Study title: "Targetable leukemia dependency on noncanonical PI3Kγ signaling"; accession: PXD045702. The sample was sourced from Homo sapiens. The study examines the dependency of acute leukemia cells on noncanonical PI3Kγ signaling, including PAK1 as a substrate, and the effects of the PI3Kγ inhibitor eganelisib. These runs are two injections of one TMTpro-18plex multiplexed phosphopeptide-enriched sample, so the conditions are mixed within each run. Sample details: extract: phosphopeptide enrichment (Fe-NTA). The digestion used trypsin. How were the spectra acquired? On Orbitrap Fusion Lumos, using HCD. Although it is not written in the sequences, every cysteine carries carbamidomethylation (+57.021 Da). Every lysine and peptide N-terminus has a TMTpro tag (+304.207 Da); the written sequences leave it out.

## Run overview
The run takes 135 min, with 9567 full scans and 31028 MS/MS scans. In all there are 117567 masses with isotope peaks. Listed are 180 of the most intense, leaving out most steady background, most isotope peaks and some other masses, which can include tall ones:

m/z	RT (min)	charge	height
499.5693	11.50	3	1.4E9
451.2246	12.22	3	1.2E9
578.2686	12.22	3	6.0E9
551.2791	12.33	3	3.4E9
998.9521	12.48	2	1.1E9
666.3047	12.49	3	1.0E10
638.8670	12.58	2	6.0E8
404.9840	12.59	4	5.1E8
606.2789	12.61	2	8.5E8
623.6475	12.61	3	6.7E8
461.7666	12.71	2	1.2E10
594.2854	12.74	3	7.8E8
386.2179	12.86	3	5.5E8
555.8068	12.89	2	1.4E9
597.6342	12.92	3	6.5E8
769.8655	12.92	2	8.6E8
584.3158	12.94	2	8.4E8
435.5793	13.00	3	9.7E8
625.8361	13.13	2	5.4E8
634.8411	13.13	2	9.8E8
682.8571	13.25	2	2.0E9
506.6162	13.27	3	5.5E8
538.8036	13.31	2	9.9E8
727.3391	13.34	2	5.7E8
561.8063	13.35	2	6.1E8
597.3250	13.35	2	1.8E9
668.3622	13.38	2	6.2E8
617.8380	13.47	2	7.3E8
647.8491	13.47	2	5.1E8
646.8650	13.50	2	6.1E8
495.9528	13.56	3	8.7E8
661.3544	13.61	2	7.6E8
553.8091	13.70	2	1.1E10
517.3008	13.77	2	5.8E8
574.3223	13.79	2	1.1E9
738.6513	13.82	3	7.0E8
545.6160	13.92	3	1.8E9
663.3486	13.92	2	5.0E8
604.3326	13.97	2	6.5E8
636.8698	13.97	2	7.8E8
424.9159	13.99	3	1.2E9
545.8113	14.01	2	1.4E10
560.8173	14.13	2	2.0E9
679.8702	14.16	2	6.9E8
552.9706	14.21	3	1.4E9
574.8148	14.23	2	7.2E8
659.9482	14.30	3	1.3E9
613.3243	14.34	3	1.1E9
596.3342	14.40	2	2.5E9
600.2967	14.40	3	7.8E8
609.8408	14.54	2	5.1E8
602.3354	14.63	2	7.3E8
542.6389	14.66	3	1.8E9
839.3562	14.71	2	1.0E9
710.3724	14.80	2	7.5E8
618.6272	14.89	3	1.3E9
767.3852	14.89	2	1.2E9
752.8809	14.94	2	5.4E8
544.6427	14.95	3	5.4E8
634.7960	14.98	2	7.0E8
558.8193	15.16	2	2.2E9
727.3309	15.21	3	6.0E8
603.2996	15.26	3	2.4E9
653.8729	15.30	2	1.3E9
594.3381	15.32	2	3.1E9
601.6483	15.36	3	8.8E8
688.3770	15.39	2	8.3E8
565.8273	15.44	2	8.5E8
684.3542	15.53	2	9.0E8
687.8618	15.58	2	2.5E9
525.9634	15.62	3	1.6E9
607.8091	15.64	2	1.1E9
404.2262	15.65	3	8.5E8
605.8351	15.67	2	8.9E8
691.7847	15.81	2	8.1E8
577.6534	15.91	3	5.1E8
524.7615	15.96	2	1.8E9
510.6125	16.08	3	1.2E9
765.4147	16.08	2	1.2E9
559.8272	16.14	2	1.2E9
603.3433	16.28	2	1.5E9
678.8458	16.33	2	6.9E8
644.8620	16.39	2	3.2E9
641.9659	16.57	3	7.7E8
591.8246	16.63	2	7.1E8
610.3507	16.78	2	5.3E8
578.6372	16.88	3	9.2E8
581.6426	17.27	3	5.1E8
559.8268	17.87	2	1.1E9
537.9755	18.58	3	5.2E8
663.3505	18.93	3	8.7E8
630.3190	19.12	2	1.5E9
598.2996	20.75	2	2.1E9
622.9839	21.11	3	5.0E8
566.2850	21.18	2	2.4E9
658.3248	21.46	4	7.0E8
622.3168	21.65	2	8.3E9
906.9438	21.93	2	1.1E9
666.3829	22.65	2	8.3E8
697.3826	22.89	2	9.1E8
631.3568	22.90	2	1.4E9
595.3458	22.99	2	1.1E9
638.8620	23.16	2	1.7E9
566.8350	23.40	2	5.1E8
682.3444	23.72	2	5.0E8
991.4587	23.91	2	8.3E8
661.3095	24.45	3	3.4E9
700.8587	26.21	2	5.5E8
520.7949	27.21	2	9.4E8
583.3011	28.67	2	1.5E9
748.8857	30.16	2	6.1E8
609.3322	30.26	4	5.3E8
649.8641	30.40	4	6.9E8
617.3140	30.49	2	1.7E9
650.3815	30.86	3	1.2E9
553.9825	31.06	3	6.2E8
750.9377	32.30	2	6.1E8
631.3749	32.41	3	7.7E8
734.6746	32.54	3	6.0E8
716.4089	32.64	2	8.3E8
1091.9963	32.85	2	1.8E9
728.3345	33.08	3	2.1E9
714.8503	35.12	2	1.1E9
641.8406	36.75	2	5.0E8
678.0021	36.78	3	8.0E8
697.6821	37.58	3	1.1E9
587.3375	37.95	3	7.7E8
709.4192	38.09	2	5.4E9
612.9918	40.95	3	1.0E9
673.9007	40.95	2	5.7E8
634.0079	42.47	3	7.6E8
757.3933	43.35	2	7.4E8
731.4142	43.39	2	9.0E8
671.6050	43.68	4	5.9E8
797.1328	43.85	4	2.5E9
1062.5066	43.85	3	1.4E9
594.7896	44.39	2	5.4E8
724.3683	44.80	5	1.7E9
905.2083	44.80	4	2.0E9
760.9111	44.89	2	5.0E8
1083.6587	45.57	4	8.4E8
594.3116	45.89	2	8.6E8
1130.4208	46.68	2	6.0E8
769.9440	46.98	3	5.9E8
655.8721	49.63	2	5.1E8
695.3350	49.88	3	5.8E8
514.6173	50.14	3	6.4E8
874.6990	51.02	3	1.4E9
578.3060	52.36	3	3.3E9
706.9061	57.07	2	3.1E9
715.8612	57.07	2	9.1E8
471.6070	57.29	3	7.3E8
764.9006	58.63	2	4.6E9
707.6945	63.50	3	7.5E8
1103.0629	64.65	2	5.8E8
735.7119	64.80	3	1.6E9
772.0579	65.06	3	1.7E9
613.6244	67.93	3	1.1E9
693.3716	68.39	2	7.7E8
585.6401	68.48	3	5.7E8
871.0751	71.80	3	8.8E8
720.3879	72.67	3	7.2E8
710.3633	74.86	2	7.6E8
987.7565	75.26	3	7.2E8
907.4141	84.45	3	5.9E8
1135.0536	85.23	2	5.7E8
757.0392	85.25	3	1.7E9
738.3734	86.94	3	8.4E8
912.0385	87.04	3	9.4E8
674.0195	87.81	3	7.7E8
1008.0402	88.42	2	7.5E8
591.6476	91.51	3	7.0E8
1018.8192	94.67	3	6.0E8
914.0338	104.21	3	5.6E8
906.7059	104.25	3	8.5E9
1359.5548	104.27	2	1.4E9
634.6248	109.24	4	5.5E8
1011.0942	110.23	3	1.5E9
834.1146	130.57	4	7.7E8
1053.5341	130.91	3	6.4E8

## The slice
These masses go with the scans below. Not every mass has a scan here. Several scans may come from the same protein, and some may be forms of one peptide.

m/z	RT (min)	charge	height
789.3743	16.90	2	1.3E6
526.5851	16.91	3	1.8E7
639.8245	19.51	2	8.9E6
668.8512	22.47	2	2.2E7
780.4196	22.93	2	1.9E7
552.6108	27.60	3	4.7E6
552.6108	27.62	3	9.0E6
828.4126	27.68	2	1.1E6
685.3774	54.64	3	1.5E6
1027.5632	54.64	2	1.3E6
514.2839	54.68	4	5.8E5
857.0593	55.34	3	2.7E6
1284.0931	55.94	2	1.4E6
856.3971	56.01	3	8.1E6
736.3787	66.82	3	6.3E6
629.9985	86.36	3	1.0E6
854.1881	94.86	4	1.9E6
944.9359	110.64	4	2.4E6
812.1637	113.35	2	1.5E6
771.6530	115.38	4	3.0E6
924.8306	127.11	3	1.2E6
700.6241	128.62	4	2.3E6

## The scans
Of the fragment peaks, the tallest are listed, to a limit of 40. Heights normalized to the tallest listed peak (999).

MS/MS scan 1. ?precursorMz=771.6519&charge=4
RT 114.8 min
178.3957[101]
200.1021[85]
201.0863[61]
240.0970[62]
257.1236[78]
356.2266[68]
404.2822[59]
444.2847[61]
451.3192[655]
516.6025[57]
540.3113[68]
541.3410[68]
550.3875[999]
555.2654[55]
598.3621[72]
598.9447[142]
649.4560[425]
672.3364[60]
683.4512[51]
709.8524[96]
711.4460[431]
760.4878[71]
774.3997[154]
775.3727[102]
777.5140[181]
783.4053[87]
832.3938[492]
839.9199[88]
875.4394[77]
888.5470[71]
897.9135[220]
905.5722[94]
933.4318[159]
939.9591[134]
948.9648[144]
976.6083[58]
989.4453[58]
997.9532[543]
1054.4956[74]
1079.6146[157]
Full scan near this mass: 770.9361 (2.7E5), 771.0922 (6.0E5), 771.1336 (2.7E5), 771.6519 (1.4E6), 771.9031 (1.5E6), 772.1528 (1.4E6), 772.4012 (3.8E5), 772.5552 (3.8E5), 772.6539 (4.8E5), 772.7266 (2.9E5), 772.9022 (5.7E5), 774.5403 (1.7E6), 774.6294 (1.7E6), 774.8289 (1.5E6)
Assignment: VHGLPTTS(ph)PSGMNMAELAQQVVK [0.70]; alternatively VHGLPT(ph)TSPSGMNMAELAQQVVK [0.15]; alternatively VHGLPTT(ph)SPSGMNMAELAQQVVK [0.15]
Too few site-determining ions to place the modification firmly.
From: Transcription factor EB (TFEB, P19484)
Assigned peaks, assuming the first: y2 = 550.3875 | y1 = 451.3192 | b16++ = 997.9532 | b13++ = 832.3938 | b4 = 711.4460 | y3 = 649.4560 | b14++ = 897.9135 | y4 = 777.5140 | b15++ = 933.4318 | b8-H3PO4 = 1079.6146 | b16-H3PO4++ = 948.9648 | b12++ = 775.3727 | b11++ = 709.8524 | y5 = 905.5722 | b13-H3PO4++ = 783.4053 | int. AQ = 200.1021 | int. QQ = 257.1236 | b17++ = 1054.4956 | b3 = 598.3621 | y4-NH3 = 760.4878 | y5-NH3 = 888.5470 | b8-H3PO4++ = 540.3113 | b2 = 541.3410 | b4++ = 356.2266 | int. AE = 201.0863 | b10-H2O++ = 672.3364 | b1 = 404.2822 | b16-NH3++ = 989.4453 | y6 = 976.6083 | a4 = 683.4512

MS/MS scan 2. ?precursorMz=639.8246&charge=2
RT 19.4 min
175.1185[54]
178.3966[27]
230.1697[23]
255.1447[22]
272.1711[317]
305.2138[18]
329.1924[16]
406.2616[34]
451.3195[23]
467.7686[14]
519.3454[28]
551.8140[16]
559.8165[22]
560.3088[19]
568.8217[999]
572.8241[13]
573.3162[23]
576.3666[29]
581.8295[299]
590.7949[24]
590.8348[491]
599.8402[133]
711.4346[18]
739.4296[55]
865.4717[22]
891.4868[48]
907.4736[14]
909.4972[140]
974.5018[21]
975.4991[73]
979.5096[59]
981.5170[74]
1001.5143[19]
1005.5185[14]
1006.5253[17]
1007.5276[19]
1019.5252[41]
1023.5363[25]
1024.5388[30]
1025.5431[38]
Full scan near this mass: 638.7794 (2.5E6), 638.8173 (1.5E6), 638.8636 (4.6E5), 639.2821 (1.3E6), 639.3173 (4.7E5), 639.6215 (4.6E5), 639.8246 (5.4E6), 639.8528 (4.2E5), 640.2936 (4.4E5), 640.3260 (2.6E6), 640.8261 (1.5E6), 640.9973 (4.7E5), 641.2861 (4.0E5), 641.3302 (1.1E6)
Assignment: TIGYTS(ph)PR [0.95]
From: Inactive histone-lysine N-methyltransferase 2E (KMT2E, Q8IZD2)
Assigned peaks: p-H3PO4++ = 590.8348 | y2 = 272.1711 | b6-H3PO4 = 909.4972 | b4 = 739.4296 | y1 = 175.1185 | b1 = 406.2616 | b3 = 576.3666 | b2 = 519.3454 | y2-NH3 = 255.1447 | whole tag = 305.2138 | a4 = 711.4346

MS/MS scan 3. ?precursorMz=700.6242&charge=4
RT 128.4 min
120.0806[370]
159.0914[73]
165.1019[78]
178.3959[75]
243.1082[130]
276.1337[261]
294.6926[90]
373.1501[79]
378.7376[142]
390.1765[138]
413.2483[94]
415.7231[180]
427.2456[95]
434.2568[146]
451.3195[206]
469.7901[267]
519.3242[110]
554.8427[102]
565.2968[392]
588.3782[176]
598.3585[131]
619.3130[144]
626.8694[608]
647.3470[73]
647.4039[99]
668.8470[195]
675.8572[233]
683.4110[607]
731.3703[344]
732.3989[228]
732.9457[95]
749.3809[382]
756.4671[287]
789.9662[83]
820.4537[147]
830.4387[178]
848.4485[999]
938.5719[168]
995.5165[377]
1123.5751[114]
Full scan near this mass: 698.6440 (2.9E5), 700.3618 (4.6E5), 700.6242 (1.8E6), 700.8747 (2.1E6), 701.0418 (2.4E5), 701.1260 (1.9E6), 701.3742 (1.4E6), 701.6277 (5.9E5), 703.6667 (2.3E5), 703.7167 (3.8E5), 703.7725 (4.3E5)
Assignment: EMPSVFQNVLGSAVLS(ph)PAHK [0.99]
From: Zinc finger protein 217 (ZNF217, O75362)
Assigned peaks: b5 = 848.4485 | y10-H3PO4++ = 626.8694 | y11-H3PO4++ = 683.4110 | b2 = 565.2968 | b4 = 749.3809 | b6 = 995.5165 | F immonium = 120.0806 | b4-H2O = 731.3703 | y4 = 756.4671 | y6-H3PO4++ = 469.7901 | int. FQ = 276.1337 | y10++ = 675.8572 | y11++ = 732.3989 | y1 = 451.3195 | b5-H2O = 830.4387 | y2 = 588.3782 | y6-H3PO4 = 938.5719 | a5 = 820.4537 | b1 = 434.2568 | y4++ = 378.7376 | int. FQN = 390.1765 | y9-H3PO4++ = 598.3585 | int. QN = 243.1082 | b7 = 1123.5751 | y7-H3PO4++ = 519.3242 | y8-H3PO4++ = 554.8427 | y12-H3PO4++ = 732.9457 | y5-H3PO4++ = 413.2483 | y2++ = 294.6926 | y13-H3PO4++ = 789.9662 | y9++ = 647.3470

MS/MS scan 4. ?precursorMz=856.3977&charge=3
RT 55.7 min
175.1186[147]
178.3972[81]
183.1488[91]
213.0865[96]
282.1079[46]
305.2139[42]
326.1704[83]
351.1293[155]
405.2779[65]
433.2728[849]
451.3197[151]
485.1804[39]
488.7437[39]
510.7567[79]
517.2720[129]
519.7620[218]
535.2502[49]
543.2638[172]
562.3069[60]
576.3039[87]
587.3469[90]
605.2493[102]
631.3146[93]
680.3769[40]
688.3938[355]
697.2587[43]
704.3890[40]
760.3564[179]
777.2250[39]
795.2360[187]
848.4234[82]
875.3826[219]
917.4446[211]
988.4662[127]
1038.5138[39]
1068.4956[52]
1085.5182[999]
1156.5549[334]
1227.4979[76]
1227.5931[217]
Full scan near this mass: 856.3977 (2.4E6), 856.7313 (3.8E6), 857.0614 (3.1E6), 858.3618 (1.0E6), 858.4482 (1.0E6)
Assignment: QPGTCS(ph)PDLAAPLDENGAVDR [0.99]
From: Zinc finger protein 217 (ZNF217, O75362)
Assigned peaks: y10 = 1085.5182 | b1 = 433.2728 | b4 = 688.3938 | y11 = 1156.5549 | y8 = 875.3826 | y12 = 1227.5931 | b6-H3PO4 = 917.4446 | y7 = 760.3564 | y10++ = 543.2638 | y1 = 175.1186 | y5 = 517.2720 | y9 = 988.4662 | int. PD = 213.0865 | y6 = 631.3146 | b3 = 587.3469 | int. PDL = 326.1704 | b5 = 848.4234 | b8 = 1227.4979 | a1 = 405.2779 | y10-NH3 = 1068.4956 | whole tag = 305.2139

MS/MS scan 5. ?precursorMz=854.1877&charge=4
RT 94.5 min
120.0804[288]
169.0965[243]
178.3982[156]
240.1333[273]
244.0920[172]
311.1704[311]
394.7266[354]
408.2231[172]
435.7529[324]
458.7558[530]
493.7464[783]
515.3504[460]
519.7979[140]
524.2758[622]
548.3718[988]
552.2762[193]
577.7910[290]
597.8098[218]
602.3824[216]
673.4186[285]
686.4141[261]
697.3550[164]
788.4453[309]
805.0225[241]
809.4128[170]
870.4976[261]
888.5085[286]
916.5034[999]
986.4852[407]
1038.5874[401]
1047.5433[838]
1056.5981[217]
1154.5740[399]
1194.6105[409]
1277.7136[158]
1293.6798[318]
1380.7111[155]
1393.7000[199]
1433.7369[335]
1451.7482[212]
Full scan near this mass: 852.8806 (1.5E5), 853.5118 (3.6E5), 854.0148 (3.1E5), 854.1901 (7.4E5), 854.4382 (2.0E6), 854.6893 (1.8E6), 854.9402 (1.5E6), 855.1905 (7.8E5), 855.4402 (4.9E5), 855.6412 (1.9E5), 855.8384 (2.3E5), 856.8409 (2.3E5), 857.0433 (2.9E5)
Assignment: PISADQMFVSAPVNSTAPAAPAPSSS(ph)PK [0.80]; alternatively PISADQMFVSAPVNSTAPAAPAPSS(ph)SPK [0.15]; alternatively PISADQMFVSAPVNSTAPAAPAPS(ph)SSPK [0.05]
Too few site-determining ions to place the modification firmly.
From: Zinc finger protein 592 (ZNF592, Q92610)
Assigned peaks, assuming the first: b6 = 916.5034 | y2 = 548.3718 | b7 = 1047.5433 | y6++ = 493.7464 | b2 = 515.3504 | b8 = 1194.6105 | y6 = 986.4852 | y8 = 1154.5740 | b11-H2O = 1433.7369 | b9 = 1293.6798 | int. PVN = 311.1704 | b5 = 788.4453 | y8++ = 577.7910 | F immonium = 120.0804 | y6-H3PO4 = 888.5085 | b4 = 673.4186 | int. APA = 240.1333 | int. AP = 169.0965 | y8-H3PO4 = 1056.5981 | b3 = 602.3824 | b11 = 1451.7482 | y11 = 1393.7000 | int. PAAPA = 408.2231 | int. DQ = 244.0920 | y11++ = 697.3550 | b10 = 1380.7111

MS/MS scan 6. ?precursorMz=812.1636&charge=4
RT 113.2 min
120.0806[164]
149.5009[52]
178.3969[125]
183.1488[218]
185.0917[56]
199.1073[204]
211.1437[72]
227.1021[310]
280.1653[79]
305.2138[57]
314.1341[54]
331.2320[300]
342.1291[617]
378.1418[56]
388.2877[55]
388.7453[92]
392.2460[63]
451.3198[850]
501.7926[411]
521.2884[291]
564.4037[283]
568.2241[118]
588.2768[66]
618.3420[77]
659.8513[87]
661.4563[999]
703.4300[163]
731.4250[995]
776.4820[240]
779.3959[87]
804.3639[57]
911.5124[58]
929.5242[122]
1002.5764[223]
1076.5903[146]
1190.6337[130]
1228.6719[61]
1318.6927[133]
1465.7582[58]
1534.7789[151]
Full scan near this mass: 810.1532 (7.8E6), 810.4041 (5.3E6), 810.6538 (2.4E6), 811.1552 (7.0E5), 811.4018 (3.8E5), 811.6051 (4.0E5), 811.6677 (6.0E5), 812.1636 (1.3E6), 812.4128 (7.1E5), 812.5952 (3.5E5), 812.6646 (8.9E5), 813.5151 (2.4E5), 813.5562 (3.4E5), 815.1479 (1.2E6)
Assignment: SEPLPTFNQFS(ph)PISSPEPEDPIK via the M+1 peak [0.50]; alternatively SEPLPTFNQFSPISS(ph)PEPEDPIK via the M+1 peak [0.35]; alternatively SEPLPTFNQFSPIS(ph)SPEPEDPIK via the M+1 peak [0.10]
Too few site-determining ions to place the modification firmly.
From: Zinc finger protein 592 (ZNF592, Q92610)
Assigned peaks, assuming the first: y3 = 661.4563 | b4 = 731.4250 | y1 = 451.3198 | int. PED = 342.1291 | y6++ = 501.7926 | int. EP = 227.1021 | y3++ = 331.2320 | b2 = 521.2884 | y2 = 564.4037 | y4 = 776.4820 | y6 = 1002.5764 | int. PL-CO = 183.1488 | int. PT = 199.1073 | F immonium = 120.0806 | a4 = 703.4300 | b11-H3PO4 = 1534.7789 | b7 = 1076.5903 | b9 = 1318.6927 | b8 = 1190.6337 | b6 = 929.5242 | int. PEPED = 568.2241 | y4++ = 388.7453 | b3 = 618.3420 | int. PL = 211.1437 | int. PTFNQ = 588.2768 | b1 = 392.2460 | y8 = 1228.6719 | b6-H2O = 911.5124 | b10 = 1465.7582 | whole tag = 305.2138 | int. S(ph)PI = 378.1418 | int. SP = 185.0917 | int. SPE = 314.1341

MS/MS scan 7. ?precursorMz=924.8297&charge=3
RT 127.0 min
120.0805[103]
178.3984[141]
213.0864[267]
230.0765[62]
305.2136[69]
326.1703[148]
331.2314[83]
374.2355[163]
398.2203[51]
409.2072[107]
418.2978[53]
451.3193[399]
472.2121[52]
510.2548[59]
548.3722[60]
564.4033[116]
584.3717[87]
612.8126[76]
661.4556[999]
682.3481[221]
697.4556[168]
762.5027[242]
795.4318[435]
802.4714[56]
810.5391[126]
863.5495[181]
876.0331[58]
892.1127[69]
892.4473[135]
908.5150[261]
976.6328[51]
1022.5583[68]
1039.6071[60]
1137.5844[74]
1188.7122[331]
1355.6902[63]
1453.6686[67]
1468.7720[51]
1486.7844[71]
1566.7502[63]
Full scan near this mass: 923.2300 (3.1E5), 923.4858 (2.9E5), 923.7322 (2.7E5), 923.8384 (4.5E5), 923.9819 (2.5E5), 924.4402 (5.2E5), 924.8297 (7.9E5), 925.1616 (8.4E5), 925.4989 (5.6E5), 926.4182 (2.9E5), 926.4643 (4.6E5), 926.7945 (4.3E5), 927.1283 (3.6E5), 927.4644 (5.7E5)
Assignment: S(ph)PLLLNDSCSLPDLTTPLK [0.99]
From: Inactive histone-lysine N-methyltransferase 2E (KMT2E, Q8IZD2)
Assigned peaks: y3 = 661.4556 | b4 = 795.4318 | y1 = 451.3193 | y8 = 1188.7122 | int. PD = 213.0864 | b5 = 908.5150 | y4 = 762.5027 | b3 = 682.3481 | y5 = 863.5495 | b4-H3PO4 = 697.4556 | int. LPD = 326.1703 | b5-H3PO4 = 810.5391 | y2 = 564.4033 | b3-H3PO4 = 584.3717 | y3++ = 331.2314 | b7 = 1137.5844 | b11-H3PO4 = 1486.7844 | whole tag = 305.2136 | b6 = 1022.5583 | b10-H2O = 1453.6686 | b11-H2O = 1566.7502 | int. ND = 230.0765 | b7-H3PO4 = 1039.6071 | b1 = 472.2121 | y6 = 976.6328

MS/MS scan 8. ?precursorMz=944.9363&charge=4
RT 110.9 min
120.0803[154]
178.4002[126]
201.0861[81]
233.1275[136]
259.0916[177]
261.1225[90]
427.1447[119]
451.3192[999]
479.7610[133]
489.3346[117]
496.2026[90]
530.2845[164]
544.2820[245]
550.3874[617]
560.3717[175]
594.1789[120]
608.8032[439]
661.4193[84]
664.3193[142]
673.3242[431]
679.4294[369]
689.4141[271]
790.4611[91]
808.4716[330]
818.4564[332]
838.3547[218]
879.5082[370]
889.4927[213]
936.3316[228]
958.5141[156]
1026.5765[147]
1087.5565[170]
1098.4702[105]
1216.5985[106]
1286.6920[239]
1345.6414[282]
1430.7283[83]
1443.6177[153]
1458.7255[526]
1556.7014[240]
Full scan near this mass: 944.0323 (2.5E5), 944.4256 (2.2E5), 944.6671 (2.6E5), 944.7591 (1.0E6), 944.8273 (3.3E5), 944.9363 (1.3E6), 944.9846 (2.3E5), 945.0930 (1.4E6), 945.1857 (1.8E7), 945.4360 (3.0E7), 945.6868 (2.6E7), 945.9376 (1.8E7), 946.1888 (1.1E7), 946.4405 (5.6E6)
Assignment: no confident match

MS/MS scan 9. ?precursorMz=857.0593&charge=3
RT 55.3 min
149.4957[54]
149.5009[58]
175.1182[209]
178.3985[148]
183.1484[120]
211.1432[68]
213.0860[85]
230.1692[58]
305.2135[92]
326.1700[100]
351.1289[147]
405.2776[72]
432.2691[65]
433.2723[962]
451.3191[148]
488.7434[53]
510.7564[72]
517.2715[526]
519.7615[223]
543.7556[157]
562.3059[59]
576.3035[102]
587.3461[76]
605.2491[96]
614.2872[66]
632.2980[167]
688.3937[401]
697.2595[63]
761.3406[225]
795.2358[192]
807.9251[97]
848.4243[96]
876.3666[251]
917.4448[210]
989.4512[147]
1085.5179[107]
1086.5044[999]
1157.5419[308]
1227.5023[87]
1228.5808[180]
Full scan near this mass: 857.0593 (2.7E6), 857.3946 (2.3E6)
Assignment: QPGTCS(ph)PDLAAPLDEN(deam)GAVDR via the M+1 peak [0.85]; alternatively something else [0.15]
From: Zinc finger protein 217 (ZNF217, O75362)
Assigned peaks: y10 = 1086.5044 | b1 = 433.2723 | y5 = 517.2715 | b4 = 688.3937 | y11 = 1157.5419 | y8 = 876.3666 | y7 = 761.3406 | b6-H3PO4 = 917.4448 | y1 = 175.1182 | y12 = 1228.5808 | y6 = 632.2980 | y10++ = 543.7556 | y9 = 989.4512 | int. PL-CO = 183.1484 | int. PDL = 326.1700 | b5 = 848.4243 | whole tag = 305.2135 | b8 = 1227.5023 | int. PD = 213.0860 | b3 = 587.3461 | a1 = 405.2776 | int. PL = 211.1432 | y6-H2O = 614.2872

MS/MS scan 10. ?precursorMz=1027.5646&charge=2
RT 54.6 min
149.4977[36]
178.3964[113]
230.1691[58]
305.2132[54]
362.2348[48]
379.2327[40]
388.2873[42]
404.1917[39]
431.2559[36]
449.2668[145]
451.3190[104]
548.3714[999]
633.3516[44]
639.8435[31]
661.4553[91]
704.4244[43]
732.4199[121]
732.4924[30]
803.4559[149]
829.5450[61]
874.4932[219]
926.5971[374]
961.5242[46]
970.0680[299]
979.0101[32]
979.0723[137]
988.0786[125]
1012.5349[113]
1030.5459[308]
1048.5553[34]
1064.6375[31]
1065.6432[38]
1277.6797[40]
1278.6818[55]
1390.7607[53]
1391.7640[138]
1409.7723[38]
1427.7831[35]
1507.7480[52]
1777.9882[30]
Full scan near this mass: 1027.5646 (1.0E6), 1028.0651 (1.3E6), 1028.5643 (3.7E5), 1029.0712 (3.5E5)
Assignment: GSPSVAASS(ph)PPAIPK [0.99]
From: Zinc finger protein 592 (ZNF592, Q92610)
Assigned peaks: y2 = 548.3714 | y6 = 926.5971 | b9-H3PO4 = 1030.5459 | b7 = 874.4932 | b6 = 803.4559 | b2 = 449.2668 | b5 = 732.4199 | y1 = 451.3190 | y3 = 661.4553 | y5 = 829.5450 | whole tag = 305.2132 | b1 = 362.2348 | b8 = 961.5242 | b4 = 633.3516 | a5 = 704.4244 | int. PPAI = 379.2327 | b2-H2O = 431.2559 | y4 = 732.4924

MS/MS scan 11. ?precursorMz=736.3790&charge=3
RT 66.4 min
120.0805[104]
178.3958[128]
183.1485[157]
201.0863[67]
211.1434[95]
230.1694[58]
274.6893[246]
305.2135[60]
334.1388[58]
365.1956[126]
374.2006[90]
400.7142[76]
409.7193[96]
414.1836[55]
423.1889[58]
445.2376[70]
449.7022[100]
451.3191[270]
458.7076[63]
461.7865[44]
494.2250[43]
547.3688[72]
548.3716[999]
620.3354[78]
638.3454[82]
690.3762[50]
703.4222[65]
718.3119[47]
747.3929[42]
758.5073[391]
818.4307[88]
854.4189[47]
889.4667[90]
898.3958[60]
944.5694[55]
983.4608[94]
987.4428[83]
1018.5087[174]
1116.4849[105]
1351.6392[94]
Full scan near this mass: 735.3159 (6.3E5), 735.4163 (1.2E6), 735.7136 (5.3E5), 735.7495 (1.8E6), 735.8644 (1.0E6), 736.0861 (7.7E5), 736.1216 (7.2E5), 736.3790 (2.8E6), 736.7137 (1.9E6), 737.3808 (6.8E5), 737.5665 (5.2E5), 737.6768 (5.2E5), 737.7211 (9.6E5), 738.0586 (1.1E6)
Assignment: SAS(ph)NTAAEFGEPLPK [0.60]; alternatively S(ph)ASNTAAEFGEPLPK [0.35]
Too few site-determining ions to place the modification firmly.
From: Zinc finger protein 217 (ZNF217, O75362)
Assigned peaks, assuming the first: y2 = 548.3716 | y4 = 758.5073 | y1 = 451.3191 | y2++ = 274.6893 | b8-H3PO4 = 1018.5087 | int. PL-CO = 183.1485 | b8 = 1116.4849 | F immonium = 120.0805 | int. PL = 211.1434 | b11-H3PO4 = 1351.6392 | b7-H3PO4 = 889.4667 | b6-H3PO4 = 818.4307 | b7 = 987.4428 | int. AE = 201.0863 | b6-H2O = 898.3958 | whole tag = 305.2135 | int. EFG = 334.1388 | y6 = 944.5694 | b5-H3PO4 = 747.3929

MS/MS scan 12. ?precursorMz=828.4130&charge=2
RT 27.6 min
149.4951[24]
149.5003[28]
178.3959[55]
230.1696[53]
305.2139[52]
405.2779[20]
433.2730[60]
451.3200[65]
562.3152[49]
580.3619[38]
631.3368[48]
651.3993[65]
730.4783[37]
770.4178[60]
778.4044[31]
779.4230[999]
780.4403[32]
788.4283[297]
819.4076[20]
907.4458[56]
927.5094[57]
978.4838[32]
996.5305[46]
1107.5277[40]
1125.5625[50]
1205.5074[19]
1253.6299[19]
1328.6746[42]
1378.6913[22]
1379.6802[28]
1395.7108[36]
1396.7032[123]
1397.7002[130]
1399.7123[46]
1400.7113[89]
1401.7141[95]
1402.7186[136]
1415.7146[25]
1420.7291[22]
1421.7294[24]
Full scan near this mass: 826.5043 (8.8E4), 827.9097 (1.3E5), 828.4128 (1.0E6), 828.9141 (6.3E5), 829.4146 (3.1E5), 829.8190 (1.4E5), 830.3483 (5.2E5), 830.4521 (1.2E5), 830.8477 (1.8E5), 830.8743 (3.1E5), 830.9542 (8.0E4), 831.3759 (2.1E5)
Assignment: QES(ph)FEAEK [0.99]
From: Zinc finger protein 592 (ZNF592, Q92610)
Assigned peaks: p-H3PO4++ = 779.4230 | y3 = 651.3993 | y1 = 451.3200 | b1 = 433.2730 | y5 = 927.5094 | b5-H3PO4 = 907.4458 | whole tag = 305.2139 | b2 = 562.3152 | b3-H3PO4 = 631.3368 | y6-H3PO4 = 996.5305 | b7-H3PO4 = 1107.5277 | y2 = 580.3619 | b6-H3PO4 = 978.4838 | y4 = 780.4403 | b4-H3PO4 = 778.4044 | p-H2O++ = 819.4076 | a1 = 405.2779 | b7 = 1205.5074

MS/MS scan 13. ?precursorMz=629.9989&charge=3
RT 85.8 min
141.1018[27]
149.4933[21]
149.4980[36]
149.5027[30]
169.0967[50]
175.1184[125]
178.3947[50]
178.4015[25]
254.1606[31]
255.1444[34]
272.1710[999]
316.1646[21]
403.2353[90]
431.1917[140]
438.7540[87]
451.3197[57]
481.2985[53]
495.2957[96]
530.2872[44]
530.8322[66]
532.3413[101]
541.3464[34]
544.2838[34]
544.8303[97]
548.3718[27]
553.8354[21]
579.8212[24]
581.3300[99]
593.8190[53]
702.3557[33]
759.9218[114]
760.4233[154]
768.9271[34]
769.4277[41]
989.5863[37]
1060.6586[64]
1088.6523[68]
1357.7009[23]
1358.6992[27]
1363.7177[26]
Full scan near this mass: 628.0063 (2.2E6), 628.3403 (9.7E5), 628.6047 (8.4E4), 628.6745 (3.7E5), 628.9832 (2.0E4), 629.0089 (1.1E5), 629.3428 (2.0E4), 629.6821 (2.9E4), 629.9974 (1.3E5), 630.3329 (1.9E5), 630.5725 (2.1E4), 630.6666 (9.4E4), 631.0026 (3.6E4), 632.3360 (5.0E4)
Assignment: no confident match

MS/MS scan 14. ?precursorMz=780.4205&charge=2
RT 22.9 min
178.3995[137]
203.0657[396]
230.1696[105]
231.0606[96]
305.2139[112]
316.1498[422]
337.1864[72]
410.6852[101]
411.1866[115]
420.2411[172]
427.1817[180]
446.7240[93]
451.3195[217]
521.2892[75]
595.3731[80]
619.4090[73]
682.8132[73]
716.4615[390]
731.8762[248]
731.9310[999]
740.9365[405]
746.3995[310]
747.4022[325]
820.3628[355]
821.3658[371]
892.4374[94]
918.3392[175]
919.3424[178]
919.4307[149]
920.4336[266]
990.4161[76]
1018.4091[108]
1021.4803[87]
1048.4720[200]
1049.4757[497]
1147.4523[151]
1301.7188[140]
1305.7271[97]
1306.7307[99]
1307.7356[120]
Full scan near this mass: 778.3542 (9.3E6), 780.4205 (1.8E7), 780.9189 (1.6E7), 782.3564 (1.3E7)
Assignment: DVTGS(ph)PPAK [0.75]; alternatively DVT(ph)GSPPAK [0.15]
Too few site-determining ions to place the modification firmly.
From: Zinc finger protein 217 (ZNF217, O75362)
Assigned peaks, assuming the first: y4 = 716.4615 | b5-H3PO4 = 746.3995 | y1 = 451.3195 | b1 = 420.2411 | whole tag = 305.2139 | y3 = 619.4090

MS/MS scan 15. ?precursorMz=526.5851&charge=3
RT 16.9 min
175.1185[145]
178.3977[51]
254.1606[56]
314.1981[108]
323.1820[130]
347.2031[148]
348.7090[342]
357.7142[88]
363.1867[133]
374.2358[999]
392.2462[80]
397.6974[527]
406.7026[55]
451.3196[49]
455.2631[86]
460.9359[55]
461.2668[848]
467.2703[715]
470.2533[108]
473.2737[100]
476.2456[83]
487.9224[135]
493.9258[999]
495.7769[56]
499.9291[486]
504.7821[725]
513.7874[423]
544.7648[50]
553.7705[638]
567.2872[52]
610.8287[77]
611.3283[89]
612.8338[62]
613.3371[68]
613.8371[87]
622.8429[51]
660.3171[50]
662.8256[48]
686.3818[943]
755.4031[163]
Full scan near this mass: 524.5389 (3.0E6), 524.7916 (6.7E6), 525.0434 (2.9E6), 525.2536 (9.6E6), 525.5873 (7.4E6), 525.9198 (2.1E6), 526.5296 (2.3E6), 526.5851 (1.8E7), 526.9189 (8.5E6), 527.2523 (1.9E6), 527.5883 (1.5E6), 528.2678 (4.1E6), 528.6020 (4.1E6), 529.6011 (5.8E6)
Assignment: S(ph)PRS(ph)PLEATR [0.99]
From: Zinc finger protein 592 (ZNF592, Q92610)
Assigned peaks: p-H3PO4+++ = 493.9258 | y6 = 686.3818 | y9-H3PO4++ = 504.7821 | y9++ = 553.7705 | b4-H3PO4++ = 397.6974 | y7-H3PO4 = 755.4031 | y3 = 347.2031 | y1 = 175.1185 | b3++ = 363.1867 | b3-H3PO4++ = 314.1981 | y4 = 476.2456 | int. PR = 254.1606 | b7-H3PO4++ = 567.2872 | y9-H2O++ = 544.7648

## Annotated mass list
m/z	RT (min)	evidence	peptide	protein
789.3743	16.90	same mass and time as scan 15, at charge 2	S(ph)PRS(ph)PLEATR	ZNF592
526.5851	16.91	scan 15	S(ph)PRS(ph)PLEATR	ZNF592
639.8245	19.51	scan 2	TIGYTS(ph)PR	KMT2E
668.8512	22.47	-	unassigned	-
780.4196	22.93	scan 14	DVTGS(ph)PPAK (site uncertain)	ZNF217
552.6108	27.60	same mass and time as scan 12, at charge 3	QES(ph)FEAEK	ZNF592
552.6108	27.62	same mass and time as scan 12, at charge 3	QES(ph)FEAEK	ZNF592
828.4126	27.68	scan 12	QES(ph)FEAEK	ZNF592
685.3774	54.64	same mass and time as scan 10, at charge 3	GSPSVAASS(ph)PPAIPK	ZNF592
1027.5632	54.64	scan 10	GSPSVAASS(ph)PPAIPK	ZNF592
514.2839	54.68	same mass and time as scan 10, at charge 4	GSPSVAASS(ph)PPAIPK	ZNF592
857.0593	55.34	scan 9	QPGTCS(ph)PDLAAPLDEN(deam)GAVDR via the M+1 peak	ZNF217
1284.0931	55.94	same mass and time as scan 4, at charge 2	QPGTCS(ph)PDLAAPLDENGAVDR	ZNF217
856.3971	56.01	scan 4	QPGTCS(ph)PDLAAPLDENGAVDR	ZNF217
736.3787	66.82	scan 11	SAS(ph)NTAAEFGEPLPK (site uncertain)	ZNF217
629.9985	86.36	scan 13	unassigned	-
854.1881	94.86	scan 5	PISADQMFVSAPVNSTAPAAPAPSSS(ph)PK (site uncertain)	ZNF592
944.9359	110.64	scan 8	unassigned	-
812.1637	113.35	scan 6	SEPLPTFNQFS(ph)PISSPEPEDPIK via the M+1 peak (site uncertain)	ZNF592
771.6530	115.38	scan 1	VHGLPTTS(ph)PSGMNMAELAQQVVK (site uncertain)	TFEB
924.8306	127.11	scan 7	S(ph)PLLLNDSCSLPDLTTPLK	KMT2E
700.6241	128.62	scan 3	EMPSVFQNVLGSAVLS(ph)PAHK	ZNF217

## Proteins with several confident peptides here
- Scans 2 and 7: 2 peptides of Inactive histone-lysine N-methyltransferase 2E (KMT2E, Q8IZD2). These scans cover residues 854-872 and 997-1004 of its 1858 residues.
- Scans 3, 4, 9, 11 and 14: 4 peptides of Zinc finger protein 217 (ZNF217, O75362). These scans cover residues 416-436, 566-574, 578-597 and 904-918 of its 1048 residues.
- Scans 5, 6, 10, 12 and 15: 5 peptides of Zinc finger protein 592 (ZNF592, Q92610). These scans cover residues 76-83, 132-154, 331-340, 360-374 and 655-682 of its 1267 residues.